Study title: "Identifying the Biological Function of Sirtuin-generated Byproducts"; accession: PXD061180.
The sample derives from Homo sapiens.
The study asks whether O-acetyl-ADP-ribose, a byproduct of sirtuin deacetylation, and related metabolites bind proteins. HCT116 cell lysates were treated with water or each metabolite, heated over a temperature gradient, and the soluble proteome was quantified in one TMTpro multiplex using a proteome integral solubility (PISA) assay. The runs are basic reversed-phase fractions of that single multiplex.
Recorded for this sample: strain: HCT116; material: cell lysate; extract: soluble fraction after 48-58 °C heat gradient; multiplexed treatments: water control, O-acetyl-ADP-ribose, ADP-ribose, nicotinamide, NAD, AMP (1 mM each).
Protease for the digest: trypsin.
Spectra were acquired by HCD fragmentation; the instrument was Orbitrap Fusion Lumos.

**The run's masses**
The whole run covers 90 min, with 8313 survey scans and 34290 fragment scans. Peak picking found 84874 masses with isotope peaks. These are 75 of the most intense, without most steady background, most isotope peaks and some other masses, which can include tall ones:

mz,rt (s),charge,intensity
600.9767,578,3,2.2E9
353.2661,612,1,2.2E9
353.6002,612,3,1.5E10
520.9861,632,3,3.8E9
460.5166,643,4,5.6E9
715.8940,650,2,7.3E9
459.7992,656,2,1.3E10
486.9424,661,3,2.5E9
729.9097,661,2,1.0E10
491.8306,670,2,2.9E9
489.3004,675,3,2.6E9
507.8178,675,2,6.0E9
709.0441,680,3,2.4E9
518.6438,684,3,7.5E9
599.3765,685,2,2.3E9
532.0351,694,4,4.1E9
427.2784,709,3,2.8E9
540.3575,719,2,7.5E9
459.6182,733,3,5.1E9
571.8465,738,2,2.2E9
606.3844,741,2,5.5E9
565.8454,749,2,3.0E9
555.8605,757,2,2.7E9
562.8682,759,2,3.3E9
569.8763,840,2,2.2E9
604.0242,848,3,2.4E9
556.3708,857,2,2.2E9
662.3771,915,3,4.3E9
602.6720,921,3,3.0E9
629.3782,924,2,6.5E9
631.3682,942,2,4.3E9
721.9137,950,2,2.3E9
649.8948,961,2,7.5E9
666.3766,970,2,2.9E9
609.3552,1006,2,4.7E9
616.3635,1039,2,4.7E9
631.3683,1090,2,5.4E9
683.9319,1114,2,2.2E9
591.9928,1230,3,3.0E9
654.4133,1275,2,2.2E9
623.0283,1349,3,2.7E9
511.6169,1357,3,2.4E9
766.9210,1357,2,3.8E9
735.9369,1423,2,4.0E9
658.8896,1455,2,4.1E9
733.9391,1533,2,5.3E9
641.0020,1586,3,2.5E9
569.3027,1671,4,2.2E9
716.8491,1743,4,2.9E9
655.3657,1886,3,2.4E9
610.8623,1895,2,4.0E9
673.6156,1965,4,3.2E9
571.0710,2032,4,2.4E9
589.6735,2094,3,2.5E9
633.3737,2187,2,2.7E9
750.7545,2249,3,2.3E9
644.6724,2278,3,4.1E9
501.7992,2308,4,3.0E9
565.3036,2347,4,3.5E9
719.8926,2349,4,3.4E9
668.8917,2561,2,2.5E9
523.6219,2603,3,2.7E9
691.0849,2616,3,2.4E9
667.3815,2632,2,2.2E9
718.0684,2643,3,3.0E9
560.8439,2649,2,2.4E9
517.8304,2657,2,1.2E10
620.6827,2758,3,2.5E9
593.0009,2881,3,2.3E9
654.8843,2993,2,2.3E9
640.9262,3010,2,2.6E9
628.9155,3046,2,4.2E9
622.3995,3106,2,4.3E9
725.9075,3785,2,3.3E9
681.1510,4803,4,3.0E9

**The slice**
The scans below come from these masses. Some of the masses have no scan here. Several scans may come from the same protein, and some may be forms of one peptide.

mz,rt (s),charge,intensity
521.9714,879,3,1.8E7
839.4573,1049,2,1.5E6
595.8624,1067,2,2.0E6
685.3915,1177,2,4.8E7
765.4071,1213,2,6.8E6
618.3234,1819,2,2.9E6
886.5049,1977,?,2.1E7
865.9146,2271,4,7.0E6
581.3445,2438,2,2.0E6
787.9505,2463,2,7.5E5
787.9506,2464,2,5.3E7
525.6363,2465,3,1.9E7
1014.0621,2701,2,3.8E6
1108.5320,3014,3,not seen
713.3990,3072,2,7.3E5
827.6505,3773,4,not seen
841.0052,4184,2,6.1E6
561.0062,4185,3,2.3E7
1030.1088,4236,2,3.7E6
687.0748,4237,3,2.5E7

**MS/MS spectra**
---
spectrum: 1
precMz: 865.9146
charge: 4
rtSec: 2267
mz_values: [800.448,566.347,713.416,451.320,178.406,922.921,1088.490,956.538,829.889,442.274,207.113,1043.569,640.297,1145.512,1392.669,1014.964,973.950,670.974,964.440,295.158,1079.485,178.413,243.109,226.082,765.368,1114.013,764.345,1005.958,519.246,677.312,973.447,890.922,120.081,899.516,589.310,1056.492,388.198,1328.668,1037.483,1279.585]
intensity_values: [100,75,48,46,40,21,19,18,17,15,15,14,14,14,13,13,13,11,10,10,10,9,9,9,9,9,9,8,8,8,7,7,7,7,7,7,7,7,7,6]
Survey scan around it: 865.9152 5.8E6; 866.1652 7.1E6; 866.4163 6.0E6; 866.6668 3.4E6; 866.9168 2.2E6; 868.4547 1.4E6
Peak identities: 451.320 -> y(1); 566.347 -> y(2); 713.416 -> y(3); 800.448 -> y(4); 899.516 -> y(5); 956.538 -> y(6); 1043.569 -> y(7); 442.274 -> b(1); 589.310 -> b(2); 295.158 -> b(2)++; 388.198 -> b(3)++; 1037.483 -> b(5); 519.246 -> b(5)++; 1279.585 -> b(7); 640.297 -> b(7)++; 1392.669 -> b(8); 765.368 -> b(9)++; 829.889 -> b(10)++; 922.921 -> b(12)++; 973.447 -> b(13)++; 1088.490 -> b(15)++; 1145.512 -> b(16)++; 1328.668 -> b(8)-CH4SO; 964.440 -> b(13)-H2O++; 1014.964 -> b(14)-H2O++; 1079.485 -> b(15)-H2O++; 243.109 -> int. NQ; 120.081 -> imm(F); 973.950 -> b(13)++ isotope
Proposed sequence: [TMTpro]-HM[Oxidation]WFDNQIHEADTTENQSGVSFDK[TMTpro]
How sure: secure
Alternatives: none found
Source protein: Sodium/potassium-transporting ATPase subunit alpha-1 (ATP1A1, P05023)

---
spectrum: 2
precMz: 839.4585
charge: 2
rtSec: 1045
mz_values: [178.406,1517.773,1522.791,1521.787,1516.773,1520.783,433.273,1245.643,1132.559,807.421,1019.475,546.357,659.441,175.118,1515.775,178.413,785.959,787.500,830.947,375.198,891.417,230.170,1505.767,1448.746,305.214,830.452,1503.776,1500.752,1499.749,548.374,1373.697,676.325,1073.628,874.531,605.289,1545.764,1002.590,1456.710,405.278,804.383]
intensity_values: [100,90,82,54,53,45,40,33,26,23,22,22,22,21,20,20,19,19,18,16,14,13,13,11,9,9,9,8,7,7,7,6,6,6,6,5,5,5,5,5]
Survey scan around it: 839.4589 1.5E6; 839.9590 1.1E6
Peak identities: 175.118 -> y(1); 375.198 -> y(3); 605.289 -> y(5); 676.325 -> y(6); 804.383 -> y(7); 891.417 -> y(8); 1019.475 -> y(9); 1132.559 -> y(10); 1245.643 -> y(11); 433.273 -> b(1); 546.357 -> b(2); 659.441 -> b(3); 787.500 -> b(4); 874.531 -> b(5); 1002.590 -> b(6); 1073.628 -> b(7); 405.278 -> a(1); 830.452 -> prec-H2O++; 830.947 -> prec-NH3++; 305.214 -> tag ion
Proposed sequence: [TMTpro]-QLLQSQATEAER
How sure: secure
Alternatives: none found
Source protein: Adenomatous polyposis coli protein (APC, P25054)

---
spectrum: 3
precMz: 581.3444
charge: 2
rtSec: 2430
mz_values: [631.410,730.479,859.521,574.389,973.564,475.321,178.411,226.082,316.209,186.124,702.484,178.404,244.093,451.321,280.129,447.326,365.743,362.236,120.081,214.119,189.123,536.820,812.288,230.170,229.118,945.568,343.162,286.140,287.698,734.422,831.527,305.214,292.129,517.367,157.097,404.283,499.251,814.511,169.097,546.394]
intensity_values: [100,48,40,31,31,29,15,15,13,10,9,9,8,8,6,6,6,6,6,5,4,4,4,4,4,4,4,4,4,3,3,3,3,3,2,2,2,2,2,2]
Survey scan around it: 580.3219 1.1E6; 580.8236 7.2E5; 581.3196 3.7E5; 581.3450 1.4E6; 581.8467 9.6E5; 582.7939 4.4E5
Peak identities: 189.123 -> y(2); 362.236 -> b(1); 475.321 -> b(2); 574.389 -> b(3); 631.410 -> b(4); 730.479 -> b(5); 859.521 -> b(6); 973.564 -> b(7); 286.140 -> y(3)-NH3; 447.326 -> a(2); 546.394 -> a(3); 702.484 -> a(5); 831.527 -> a(6); 945.568 -> a(7); 157.097 -> int. VG; 186.124 -> int. NV-CO; 214.119 -> int. NV; 226.082 -> int. EN-H2O; 229.118 -> int. VE; 244.093 -> int. EN; 343.162 -> int. VEN; 305.214 -> tag ion
Proposed sequence: [TMTpro]-GIVGVENVA
How sure: secure
Alternatives: none found
Source protein: Glycogen phosphorylase, liver form (PYGL, P06737)

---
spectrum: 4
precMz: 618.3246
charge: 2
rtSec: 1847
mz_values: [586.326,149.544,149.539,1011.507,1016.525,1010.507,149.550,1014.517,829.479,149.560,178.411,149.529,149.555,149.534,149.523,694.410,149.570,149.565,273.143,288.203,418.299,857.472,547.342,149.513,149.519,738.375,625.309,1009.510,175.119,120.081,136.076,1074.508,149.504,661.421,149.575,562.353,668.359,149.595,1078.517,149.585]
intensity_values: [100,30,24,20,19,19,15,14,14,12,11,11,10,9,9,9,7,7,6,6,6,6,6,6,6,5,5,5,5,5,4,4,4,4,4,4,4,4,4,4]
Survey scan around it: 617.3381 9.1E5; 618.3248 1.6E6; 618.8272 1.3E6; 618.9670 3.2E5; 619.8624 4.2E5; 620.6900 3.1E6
Peak identities: 175.119 -> y(1); 418.299 -> b(1); 547.342 -> b(2); 694.410 -> b(3); 857.472 -> b(4); 625.309 -> y(5)-CH4SO; 829.479 -> a(4); 586.326 -> prec-CH4SO++; 120.081 -> imm(F); 136.076 -> imm(Y)
Proposed sequence: [TMTpro]-LEFYM[Oxidation]GR
How sure: favoured
Alternatives: none found
Source protein: Glycogen phosphorylase, liver form (PYGL, P06737) (or a close relative), if the peptide is right

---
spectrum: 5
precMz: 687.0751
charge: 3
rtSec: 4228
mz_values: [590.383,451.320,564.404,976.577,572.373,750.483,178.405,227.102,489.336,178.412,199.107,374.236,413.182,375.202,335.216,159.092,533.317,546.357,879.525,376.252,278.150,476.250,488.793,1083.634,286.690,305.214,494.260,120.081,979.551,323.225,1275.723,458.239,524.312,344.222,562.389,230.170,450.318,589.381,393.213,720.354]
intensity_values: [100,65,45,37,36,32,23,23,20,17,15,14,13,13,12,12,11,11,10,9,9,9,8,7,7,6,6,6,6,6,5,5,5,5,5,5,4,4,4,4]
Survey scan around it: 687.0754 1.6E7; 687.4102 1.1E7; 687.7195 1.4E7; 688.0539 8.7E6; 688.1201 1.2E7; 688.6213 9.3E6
Peak identities: 451.320 -> y(1); 564.404 -> y(2); 750.483 -> y(3); 879.525 -> y(4); 976.577 -> y(5); 488.793 -> y(5)++; 1275.723 -> y(8); 376.252 -> b(1); 489.336 -> b(2); 590.383 -> b(3); 1083.634 -> b(8); 572.373 -> b(3)-H2O; 562.389 -> a(3); 199.107 -> int. TP; 227.102 -> int. PE; 393.213 -> int. TPPP; 413.182 -> int. PEW; 494.260 -> int. PPPTT; 159.092 -> imm(W); 305.214 -> tag ion
Proposed sequence: [TMTpro]-ALTPPPTTPEWIK[TMTpro]
How sure: secure
Alternatives: none found
Source protein: Sodium/potassium-transporting ATPase subunit alpha-1 (ATP1A1, P05023)

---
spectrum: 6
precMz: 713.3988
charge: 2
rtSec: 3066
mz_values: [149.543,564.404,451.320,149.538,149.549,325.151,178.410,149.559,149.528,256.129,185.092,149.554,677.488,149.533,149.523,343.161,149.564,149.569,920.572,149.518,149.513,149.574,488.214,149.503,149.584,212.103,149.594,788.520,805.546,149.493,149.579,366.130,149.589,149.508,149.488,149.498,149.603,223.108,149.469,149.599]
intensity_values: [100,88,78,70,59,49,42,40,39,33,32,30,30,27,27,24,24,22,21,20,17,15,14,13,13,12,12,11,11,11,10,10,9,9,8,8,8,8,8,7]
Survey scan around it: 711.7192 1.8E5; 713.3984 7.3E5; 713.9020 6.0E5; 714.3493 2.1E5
Peak identities: 451.320 -> y(1); 564.404 -> y(2); 677.488 -> y(3); 805.546 -> y(4); 920.572 -> y(5); 185.092 -> b(2); 256.129 -> b(3); 343.161 -> b(4); 788.520 -> y(4)-NH3; 325.151 -> b(4)-H2O; 488.214 -> b(5)-H2O; 366.130 -> int. SYD
Proposed sequence: [Acetyl]-AAASYDQLLK[TMTpro]
How sure: secure
Alternatives: none found
Source protein: Adenomatous polyposis coli protein (APC, P25054)

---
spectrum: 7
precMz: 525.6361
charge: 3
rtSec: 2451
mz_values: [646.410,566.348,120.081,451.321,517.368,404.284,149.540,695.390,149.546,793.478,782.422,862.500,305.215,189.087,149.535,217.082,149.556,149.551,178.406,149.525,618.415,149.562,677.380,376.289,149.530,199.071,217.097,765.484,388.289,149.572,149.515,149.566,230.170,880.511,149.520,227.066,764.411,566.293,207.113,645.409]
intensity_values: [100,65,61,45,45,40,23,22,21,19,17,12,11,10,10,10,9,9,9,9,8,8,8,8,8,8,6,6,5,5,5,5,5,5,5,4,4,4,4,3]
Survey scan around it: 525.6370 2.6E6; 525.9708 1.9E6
Peak identities: 451.321 -> y(1); 566.348 -> y(2); 695.390 -> y(3); 782.422 -> y(4); 404.284 -> b(1); 517.368 -> b(2); 646.410 -> b(3); 793.478 -> b(4); 880.511 -> b(5); 677.380 -> y(3)-H2O; 764.411 -> y(4)-H2O; 862.500 -> b(5)-H2O; 376.289 -> a(1); 618.415 -> a(3); 765.484 -> a(4); 189.087 -> int. SE-CO; 199.071 -> int. SE-H2O; 217.082 -> int. SE; 120.081 -> imm(F); 305.215 -> tag ion
Proposed sequence: [TMTpro]-VIEFSEDK[TMTpro]
How sure: secure
Alternatives: none found
Source protein: Tight junction-associated protein 1 (TJAP1, Q5JTD0)

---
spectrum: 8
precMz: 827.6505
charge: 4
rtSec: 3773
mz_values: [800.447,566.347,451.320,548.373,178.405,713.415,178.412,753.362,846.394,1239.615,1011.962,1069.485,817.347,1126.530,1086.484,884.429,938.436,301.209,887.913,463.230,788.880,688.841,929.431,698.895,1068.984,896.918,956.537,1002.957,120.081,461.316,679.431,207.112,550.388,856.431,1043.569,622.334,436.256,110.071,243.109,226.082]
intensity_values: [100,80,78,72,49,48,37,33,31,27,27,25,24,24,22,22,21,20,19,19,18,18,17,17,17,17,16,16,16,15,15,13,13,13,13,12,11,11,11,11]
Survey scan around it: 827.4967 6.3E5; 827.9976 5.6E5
Against scan 1, the neutral mass is about 153.06 Da lighter. The peaks in common include scan 1's y(1), y(2), y(3), y(4), y(6) and y(7). Shifted by that mass, divided by the ion's charge: scan 1's b(2) to 436.256 (b(1) here), b(5) to 884.429 (b(4) here), b(7) to 1126.530 (b(6) here), b(8) to 1239.615 (b(7) here), b(9)++ to 688.841 (b(8)++ here).
Peak identities: 451.320 -> y(1); 566.347 -> y(2); 713.415 -> y(3); 800.447 -> y(4); 956.537 -> y(6); 1043.569 -> y(7); 436.256 -> b(1); 622.334 -> b(2); 884.429 -> b(4); 1126.530 -> b(6); 1239.615 -> b(7); 688.841 -> b(8)++; 753.362 -> b(9)++; 788.880 -> b(10)++; 846.394 -> b(11)++; 896.918 -> b(12)++; 1011.962 -> b(14)++; 1068.984 -> b(15)++; 887.913 -> b(12)-H2O++; 938.436 -> b(13)-H2O++; 1002.957 -> b(14)-H2O++; 856.431 -> a(4); 243.109 -> int. NQ; 110.071 -> imm(H); 120.081 -> imm(F); 1069.485 -> b(15)++ isotope
Proposed sequence: [TMTpro]-MWFDNQIHEADTTENQSGVSFDK[TMTpro]
How sure: secure
Alternatives: none found
Source protein: Sodium/potassium-transporting ATPase subunit alpha-1 (ATP1A1, P05023)

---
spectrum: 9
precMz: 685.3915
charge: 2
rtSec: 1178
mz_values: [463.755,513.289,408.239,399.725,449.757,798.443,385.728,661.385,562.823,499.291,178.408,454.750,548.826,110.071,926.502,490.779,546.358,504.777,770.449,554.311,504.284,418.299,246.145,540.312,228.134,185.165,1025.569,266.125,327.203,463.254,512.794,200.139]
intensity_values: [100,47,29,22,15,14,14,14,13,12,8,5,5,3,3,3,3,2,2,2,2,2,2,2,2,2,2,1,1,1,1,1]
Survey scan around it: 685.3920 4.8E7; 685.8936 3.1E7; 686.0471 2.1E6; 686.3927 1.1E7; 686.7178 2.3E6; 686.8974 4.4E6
Peak identities: 246.145 -> y(2); 418.299 -> b(1); 546.358 -> b(2); 661.385 -> b(3); 798.443 -> b(4); 399.725 -> b(4)++; 926.502 -> b(5); 463.755 -> b(5)++; 1025.569 -> b(6); 513.289 -> b(6)++; 562.823 -> b(7)++; 228.134 -> y(2)-H2O; 327.203 -> y(3)-H2O; 454.750 -> b(5)-H2O++; 504.284 -> b(6)-H2O++; 504.777 -> b(6)-NH3++; 554.311 -> b(7)-NH3++; 770.449 -> a(4); 266.125 -> int. HQ; 110.071 -> imm(H)
Proposed sequence: [TMTpro]-IQDHQVVIN
How sure: secure
Alternatives: none found
Source protein: Protein enabled homolog (ENAH, Q8N8S7)

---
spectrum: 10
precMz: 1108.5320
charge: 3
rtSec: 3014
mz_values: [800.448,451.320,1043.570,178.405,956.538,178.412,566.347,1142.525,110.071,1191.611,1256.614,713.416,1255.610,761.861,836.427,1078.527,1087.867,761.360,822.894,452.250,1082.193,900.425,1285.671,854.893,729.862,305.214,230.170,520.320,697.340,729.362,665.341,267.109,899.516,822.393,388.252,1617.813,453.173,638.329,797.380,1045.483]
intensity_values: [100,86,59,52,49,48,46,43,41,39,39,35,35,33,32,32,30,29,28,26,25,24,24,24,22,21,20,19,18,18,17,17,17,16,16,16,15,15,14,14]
Against scan 8, the neutral mass is about 16.00 Da heavier. The peaks in common include that scan's y(1), y(2), y(3), y(4), y(6) and y(7). Shifted by that mass: scan 8's b(1) to 452.250, b(2) to 638.329, b(4) to 900.425, b(6) to 1142.525, b(7) to 1255.610.
Peak identities: 451.320 -> y(1); 566.347 -> y(2); 713.416 -> y(3); 800.448 -> y(4); 899.516 -> y(5); 956.538 -> y(6); 1043.570 -> y(7); 1285.671 -> y(9); 452.250 -> b(1); 638.329 -> b(2); 900.425 -> b(4); 1142.525 -> b(6); 1255.610 -> b(7); 761.360 -> b(9)++; 836.427 -> b(4)-CH4SO; 1078.527 -> b(6)-CH4SO; 1191.611 -> b(7)-CH4SO; 267.109 -> int. HE; 453.173 -> int. HEAD; 110.071 -> imm(H); 305.214 -> tag ion; 761.861 -> b(9)++ isotope; 1256.614 -> b(7) isotope
Proposed sequence: [TMTpro]-M[Oxidation]WFDNQIHEADTTENQSGVSFDK[TMTpro]
How sure: secure
Alternatives: none found
Source protein: Sodium/potassium-transporting ATPase subunit alpha-1 (ATP1A1, P05023)

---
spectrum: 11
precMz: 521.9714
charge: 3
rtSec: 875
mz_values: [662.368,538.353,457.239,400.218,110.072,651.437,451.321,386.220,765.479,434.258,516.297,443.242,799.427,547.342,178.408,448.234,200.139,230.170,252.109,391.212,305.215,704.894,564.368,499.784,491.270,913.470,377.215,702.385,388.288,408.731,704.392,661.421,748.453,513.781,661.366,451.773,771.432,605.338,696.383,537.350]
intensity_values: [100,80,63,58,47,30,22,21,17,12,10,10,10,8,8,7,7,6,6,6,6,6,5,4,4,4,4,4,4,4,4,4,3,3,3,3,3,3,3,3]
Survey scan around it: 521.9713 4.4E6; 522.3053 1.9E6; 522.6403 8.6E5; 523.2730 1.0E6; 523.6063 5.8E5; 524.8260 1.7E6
Peak identities: 451.321 -> y(1); 538.353 -> y(2); 651.437 -> y(3); 765.479 -> y(4); 451.773 -> y(5)++; 434.258 -> b(1); 547.342 -> b(2); 662.368 -> b(3); 799.427 -> b(4); 400.218 -> b(4)++; 913.470 -> b(5); 457.239 -> b(5)++; 513.781 -> b(6)++; 748.453 -> y(4)-NH3; 391.212 -> b(4)-H2O++; 448.234 -> b(5)-H2O++; 771.432 -> a(4); 516.297 -> prec-NH3+++; 252.109 -> int. HN; 110.072 -> imm(H); 305.215 -> tag ion
Proposed sequence: [TMTpro]-ELDHNISK[TMTpro]
How sure: secure
Alternatives: none found
Source protein: Structural maintenance of chromosomes protein 2 (SMC2, O95347)

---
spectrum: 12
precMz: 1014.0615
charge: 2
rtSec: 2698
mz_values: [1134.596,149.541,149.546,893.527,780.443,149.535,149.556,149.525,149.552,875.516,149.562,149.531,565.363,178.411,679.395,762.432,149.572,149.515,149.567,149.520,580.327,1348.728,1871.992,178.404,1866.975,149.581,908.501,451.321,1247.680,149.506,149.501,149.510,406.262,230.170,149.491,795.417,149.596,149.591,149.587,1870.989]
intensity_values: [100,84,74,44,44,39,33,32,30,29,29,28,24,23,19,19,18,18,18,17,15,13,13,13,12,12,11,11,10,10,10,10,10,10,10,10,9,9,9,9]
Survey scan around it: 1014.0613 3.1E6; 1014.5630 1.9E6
Peak identities: 451.321 -> y(1); 565.363 -> y(2); 795.417 -> y(4); 908.501 -> y(5); 1134.596 -> y(7); 1247.680 -> y(8); 1348.728 -> y(9); 406.262 -> b(1); 580.327 -> b(3); 679.395 -> b(4); 780.443 -> b(5); 893.527 -> b(6); 762.432 -> b(5)-H2O; 875.516 -> b(6)-H2O
Proposed sequence: [TMTpro]-TSSVTIPELDDNK[TMTpro]
How sure: secure
Alternatives: none found
Source protein: Adenomatous polyposis coli protein (APC, P25054)

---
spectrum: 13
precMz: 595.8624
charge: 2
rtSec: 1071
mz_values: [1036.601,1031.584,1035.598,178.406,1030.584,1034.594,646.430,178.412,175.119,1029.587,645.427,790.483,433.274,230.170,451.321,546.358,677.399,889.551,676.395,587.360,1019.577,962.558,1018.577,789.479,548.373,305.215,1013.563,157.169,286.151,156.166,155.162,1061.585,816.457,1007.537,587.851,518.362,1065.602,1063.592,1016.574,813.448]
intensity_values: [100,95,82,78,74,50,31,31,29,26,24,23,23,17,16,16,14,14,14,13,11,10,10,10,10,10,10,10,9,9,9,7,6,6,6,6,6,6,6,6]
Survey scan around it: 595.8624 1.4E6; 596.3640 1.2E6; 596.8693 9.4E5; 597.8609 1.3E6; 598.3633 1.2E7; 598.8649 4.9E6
Peak identities: 175.119 -> y(1); 676.395 -> b(4); 789.479 -> b(5); 286.151 -> y(2)-NH3; 587.360 -> prec-NH3++; 305.215 -> tag ion
Proposed sequence: [TMTpro]-SNLGLVQR
How sure: probable
Alternatives: none found
Source protein: H(+)/Cl(-) exchange transporter 7 (CLCN7, P51798)

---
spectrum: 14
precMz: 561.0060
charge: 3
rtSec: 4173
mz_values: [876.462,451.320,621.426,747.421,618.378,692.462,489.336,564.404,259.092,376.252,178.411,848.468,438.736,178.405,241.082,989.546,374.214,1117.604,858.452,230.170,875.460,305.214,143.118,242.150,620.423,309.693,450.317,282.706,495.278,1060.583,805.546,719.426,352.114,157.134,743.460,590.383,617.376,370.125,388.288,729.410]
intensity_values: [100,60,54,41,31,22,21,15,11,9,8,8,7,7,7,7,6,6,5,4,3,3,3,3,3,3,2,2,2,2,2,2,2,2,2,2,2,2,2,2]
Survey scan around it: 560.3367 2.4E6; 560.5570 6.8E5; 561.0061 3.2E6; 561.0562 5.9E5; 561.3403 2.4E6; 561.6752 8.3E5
Peak identities: 451.320 -> y(1); 564.404 -> y(2); 282.706 -> y(2)++; 621.426 -> y(3); 692.462 -> y(4); 805.546 -> y(5); 376.252 -> b(1); 489.336 -> b(2); 618.378 -> b(3); 747.421 -> b(4); 876.462 -> b(5); 989.546 -> b(6); 1060.583 -> b(7); 1117.604 -> b(8); 729.410 -> b(4)-H2O; 858.452 -> b(5)-H2O; 590.383 -> a(3); 719.426 -> a(4); 848.468 -> a(5); 241.082 -> int. EE-H2O; 242.150 -> int. LAG; 259.092 -> int. EE; 305.214 -> tag ion
Proposed sequence: [TMTpro]-ALEEELAGLK[TMTpro]
How sure: secure
Alternatives: none found
Source protein: Structural maintenance of chromosomes protein 2 (SMC2, O95347)

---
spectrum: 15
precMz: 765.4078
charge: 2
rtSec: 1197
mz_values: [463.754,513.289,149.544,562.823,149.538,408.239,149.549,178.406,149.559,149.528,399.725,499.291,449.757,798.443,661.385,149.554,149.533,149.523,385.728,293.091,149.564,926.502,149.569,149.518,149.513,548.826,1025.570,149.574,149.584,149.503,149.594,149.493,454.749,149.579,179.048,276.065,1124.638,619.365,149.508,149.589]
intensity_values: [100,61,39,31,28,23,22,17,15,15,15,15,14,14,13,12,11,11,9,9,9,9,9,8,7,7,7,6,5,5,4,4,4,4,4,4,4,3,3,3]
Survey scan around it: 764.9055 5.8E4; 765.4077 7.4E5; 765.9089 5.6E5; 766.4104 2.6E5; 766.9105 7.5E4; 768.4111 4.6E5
Relative to scan 9, the neutral mass is about 160.03 Da heavier. Shared peaks include that scan's b(3), b(4), b(5), b(5)++, b(6), b(6)++ and b(7)++.
Peak identities: 179.048 -> y(1); 293.091 -> y(2); 661.385 -> b(3); 798.443 -> b(4); 926.502 -> b(5); 463.754 -> b(5)++; 1025.570 -> b(6); 513.289 -> b(6)++; 1124.638 -> b(7); 562.823 -> b(7)++; 619.365 -> b(8)++; 276.065 -> y(2)-NH3; 454.749 -> b(5)-H2O++
Proposed sequence: [TMTpro]-IQDHQVVINC[Carbamidomethyl]
How sure: secure
Alternatives: none found
Source protein: Protein enabled homolog (ENAH, Q8N8S7)

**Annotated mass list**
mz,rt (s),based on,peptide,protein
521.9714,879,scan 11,[TMTpro]-ELDHNISK[TMTpro],SMC2
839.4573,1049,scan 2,[TMTpro]-QLLQSQATEAER,APC
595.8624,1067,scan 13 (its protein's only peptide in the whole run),[TMTpro]-SNLGLVQR,CLCN7 (rests on one peptide)
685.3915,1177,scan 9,[TMTpro]-IQDHQVVIN,ENAH
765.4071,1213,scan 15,[TMTpro]-IQDHQVVINC[Carbamidomethyl],ENAH
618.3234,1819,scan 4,[TMTpro]-LEFYM[Oxidation]GR (uncertain),"PYGL (or a close relative), if the peptide is right"
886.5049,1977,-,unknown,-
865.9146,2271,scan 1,[TMTpro]-HM[Oxidation]WFDNQIHEADTTENQSGVSFDK[TMTpro],ATP1A1
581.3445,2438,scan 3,[TMTpro]-GIVGVENVA,PYGL
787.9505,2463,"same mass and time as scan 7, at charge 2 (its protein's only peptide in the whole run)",[TMTpro]-VIEFSEDK[TMTpro],TJAP1 (rests on one peptide)
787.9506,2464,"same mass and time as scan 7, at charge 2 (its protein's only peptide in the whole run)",[TMTpro]-VIEFSEDK[TMTpro],TJAP1 (rests on one peptide)
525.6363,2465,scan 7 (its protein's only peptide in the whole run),[TMTpro]-VIEFSEDK[TMTpro],TJAP1 (rests on one peptide)
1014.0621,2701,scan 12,[TMTpro]-TSSVTIPELDDNK[TMTpro],APC
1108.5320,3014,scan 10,[TMTpro]-M[Oxidation]WFDNQIHEADTTENQSGVSFDK[TMTpro],ATP1A1
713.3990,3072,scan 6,[Acetyl]-AAASYDQLLK[TMTpro],APC
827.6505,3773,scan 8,[TMTpro]-MWFDNQIHEADTTENQSGVSFDK[TMTpro],ATP1A1
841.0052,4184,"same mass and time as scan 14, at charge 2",[TMTpro]-ALEEELAGLK[TMTpro],SMC2
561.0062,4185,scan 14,[TMTpro]-ALEEELAGLK[TMTpro],SMC2
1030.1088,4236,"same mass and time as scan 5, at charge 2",[TMTpro]-ALTPPPTTPEWIK[TMTpro],ATP1A1
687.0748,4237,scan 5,[TMTpro]-ALTPPPTTPEWIK[TMTpro],ATP1A1

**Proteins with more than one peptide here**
- Scans 1, 5, 8 and 10: 3 peptides of Sodium/potassium-transporting ATPase subunit alpha-1 (ATP1A1, P05023). These scans cover residues 79-91 and 390-413 of its 1023 residues.
- Scans 2, 6 and 12: 3 peptides of Adenomatous polyposis coli protein (APC, P25054). These scans cover residues 2-11, 233-244 and 1705-1717 of its 2843 residues.
- Scans 9 and 15: 2 peptides of Protein enabled homolog (ENAH, Q8N8S7). These scans cover residues 53-62 of its 591 residues.
- Scans 11 and 14: 2 peptides of Structural maintenance of chromosomes protein 2 (SMC2, O95347). These scans cover residues 697-706 and 912-919 of its 1197 residues.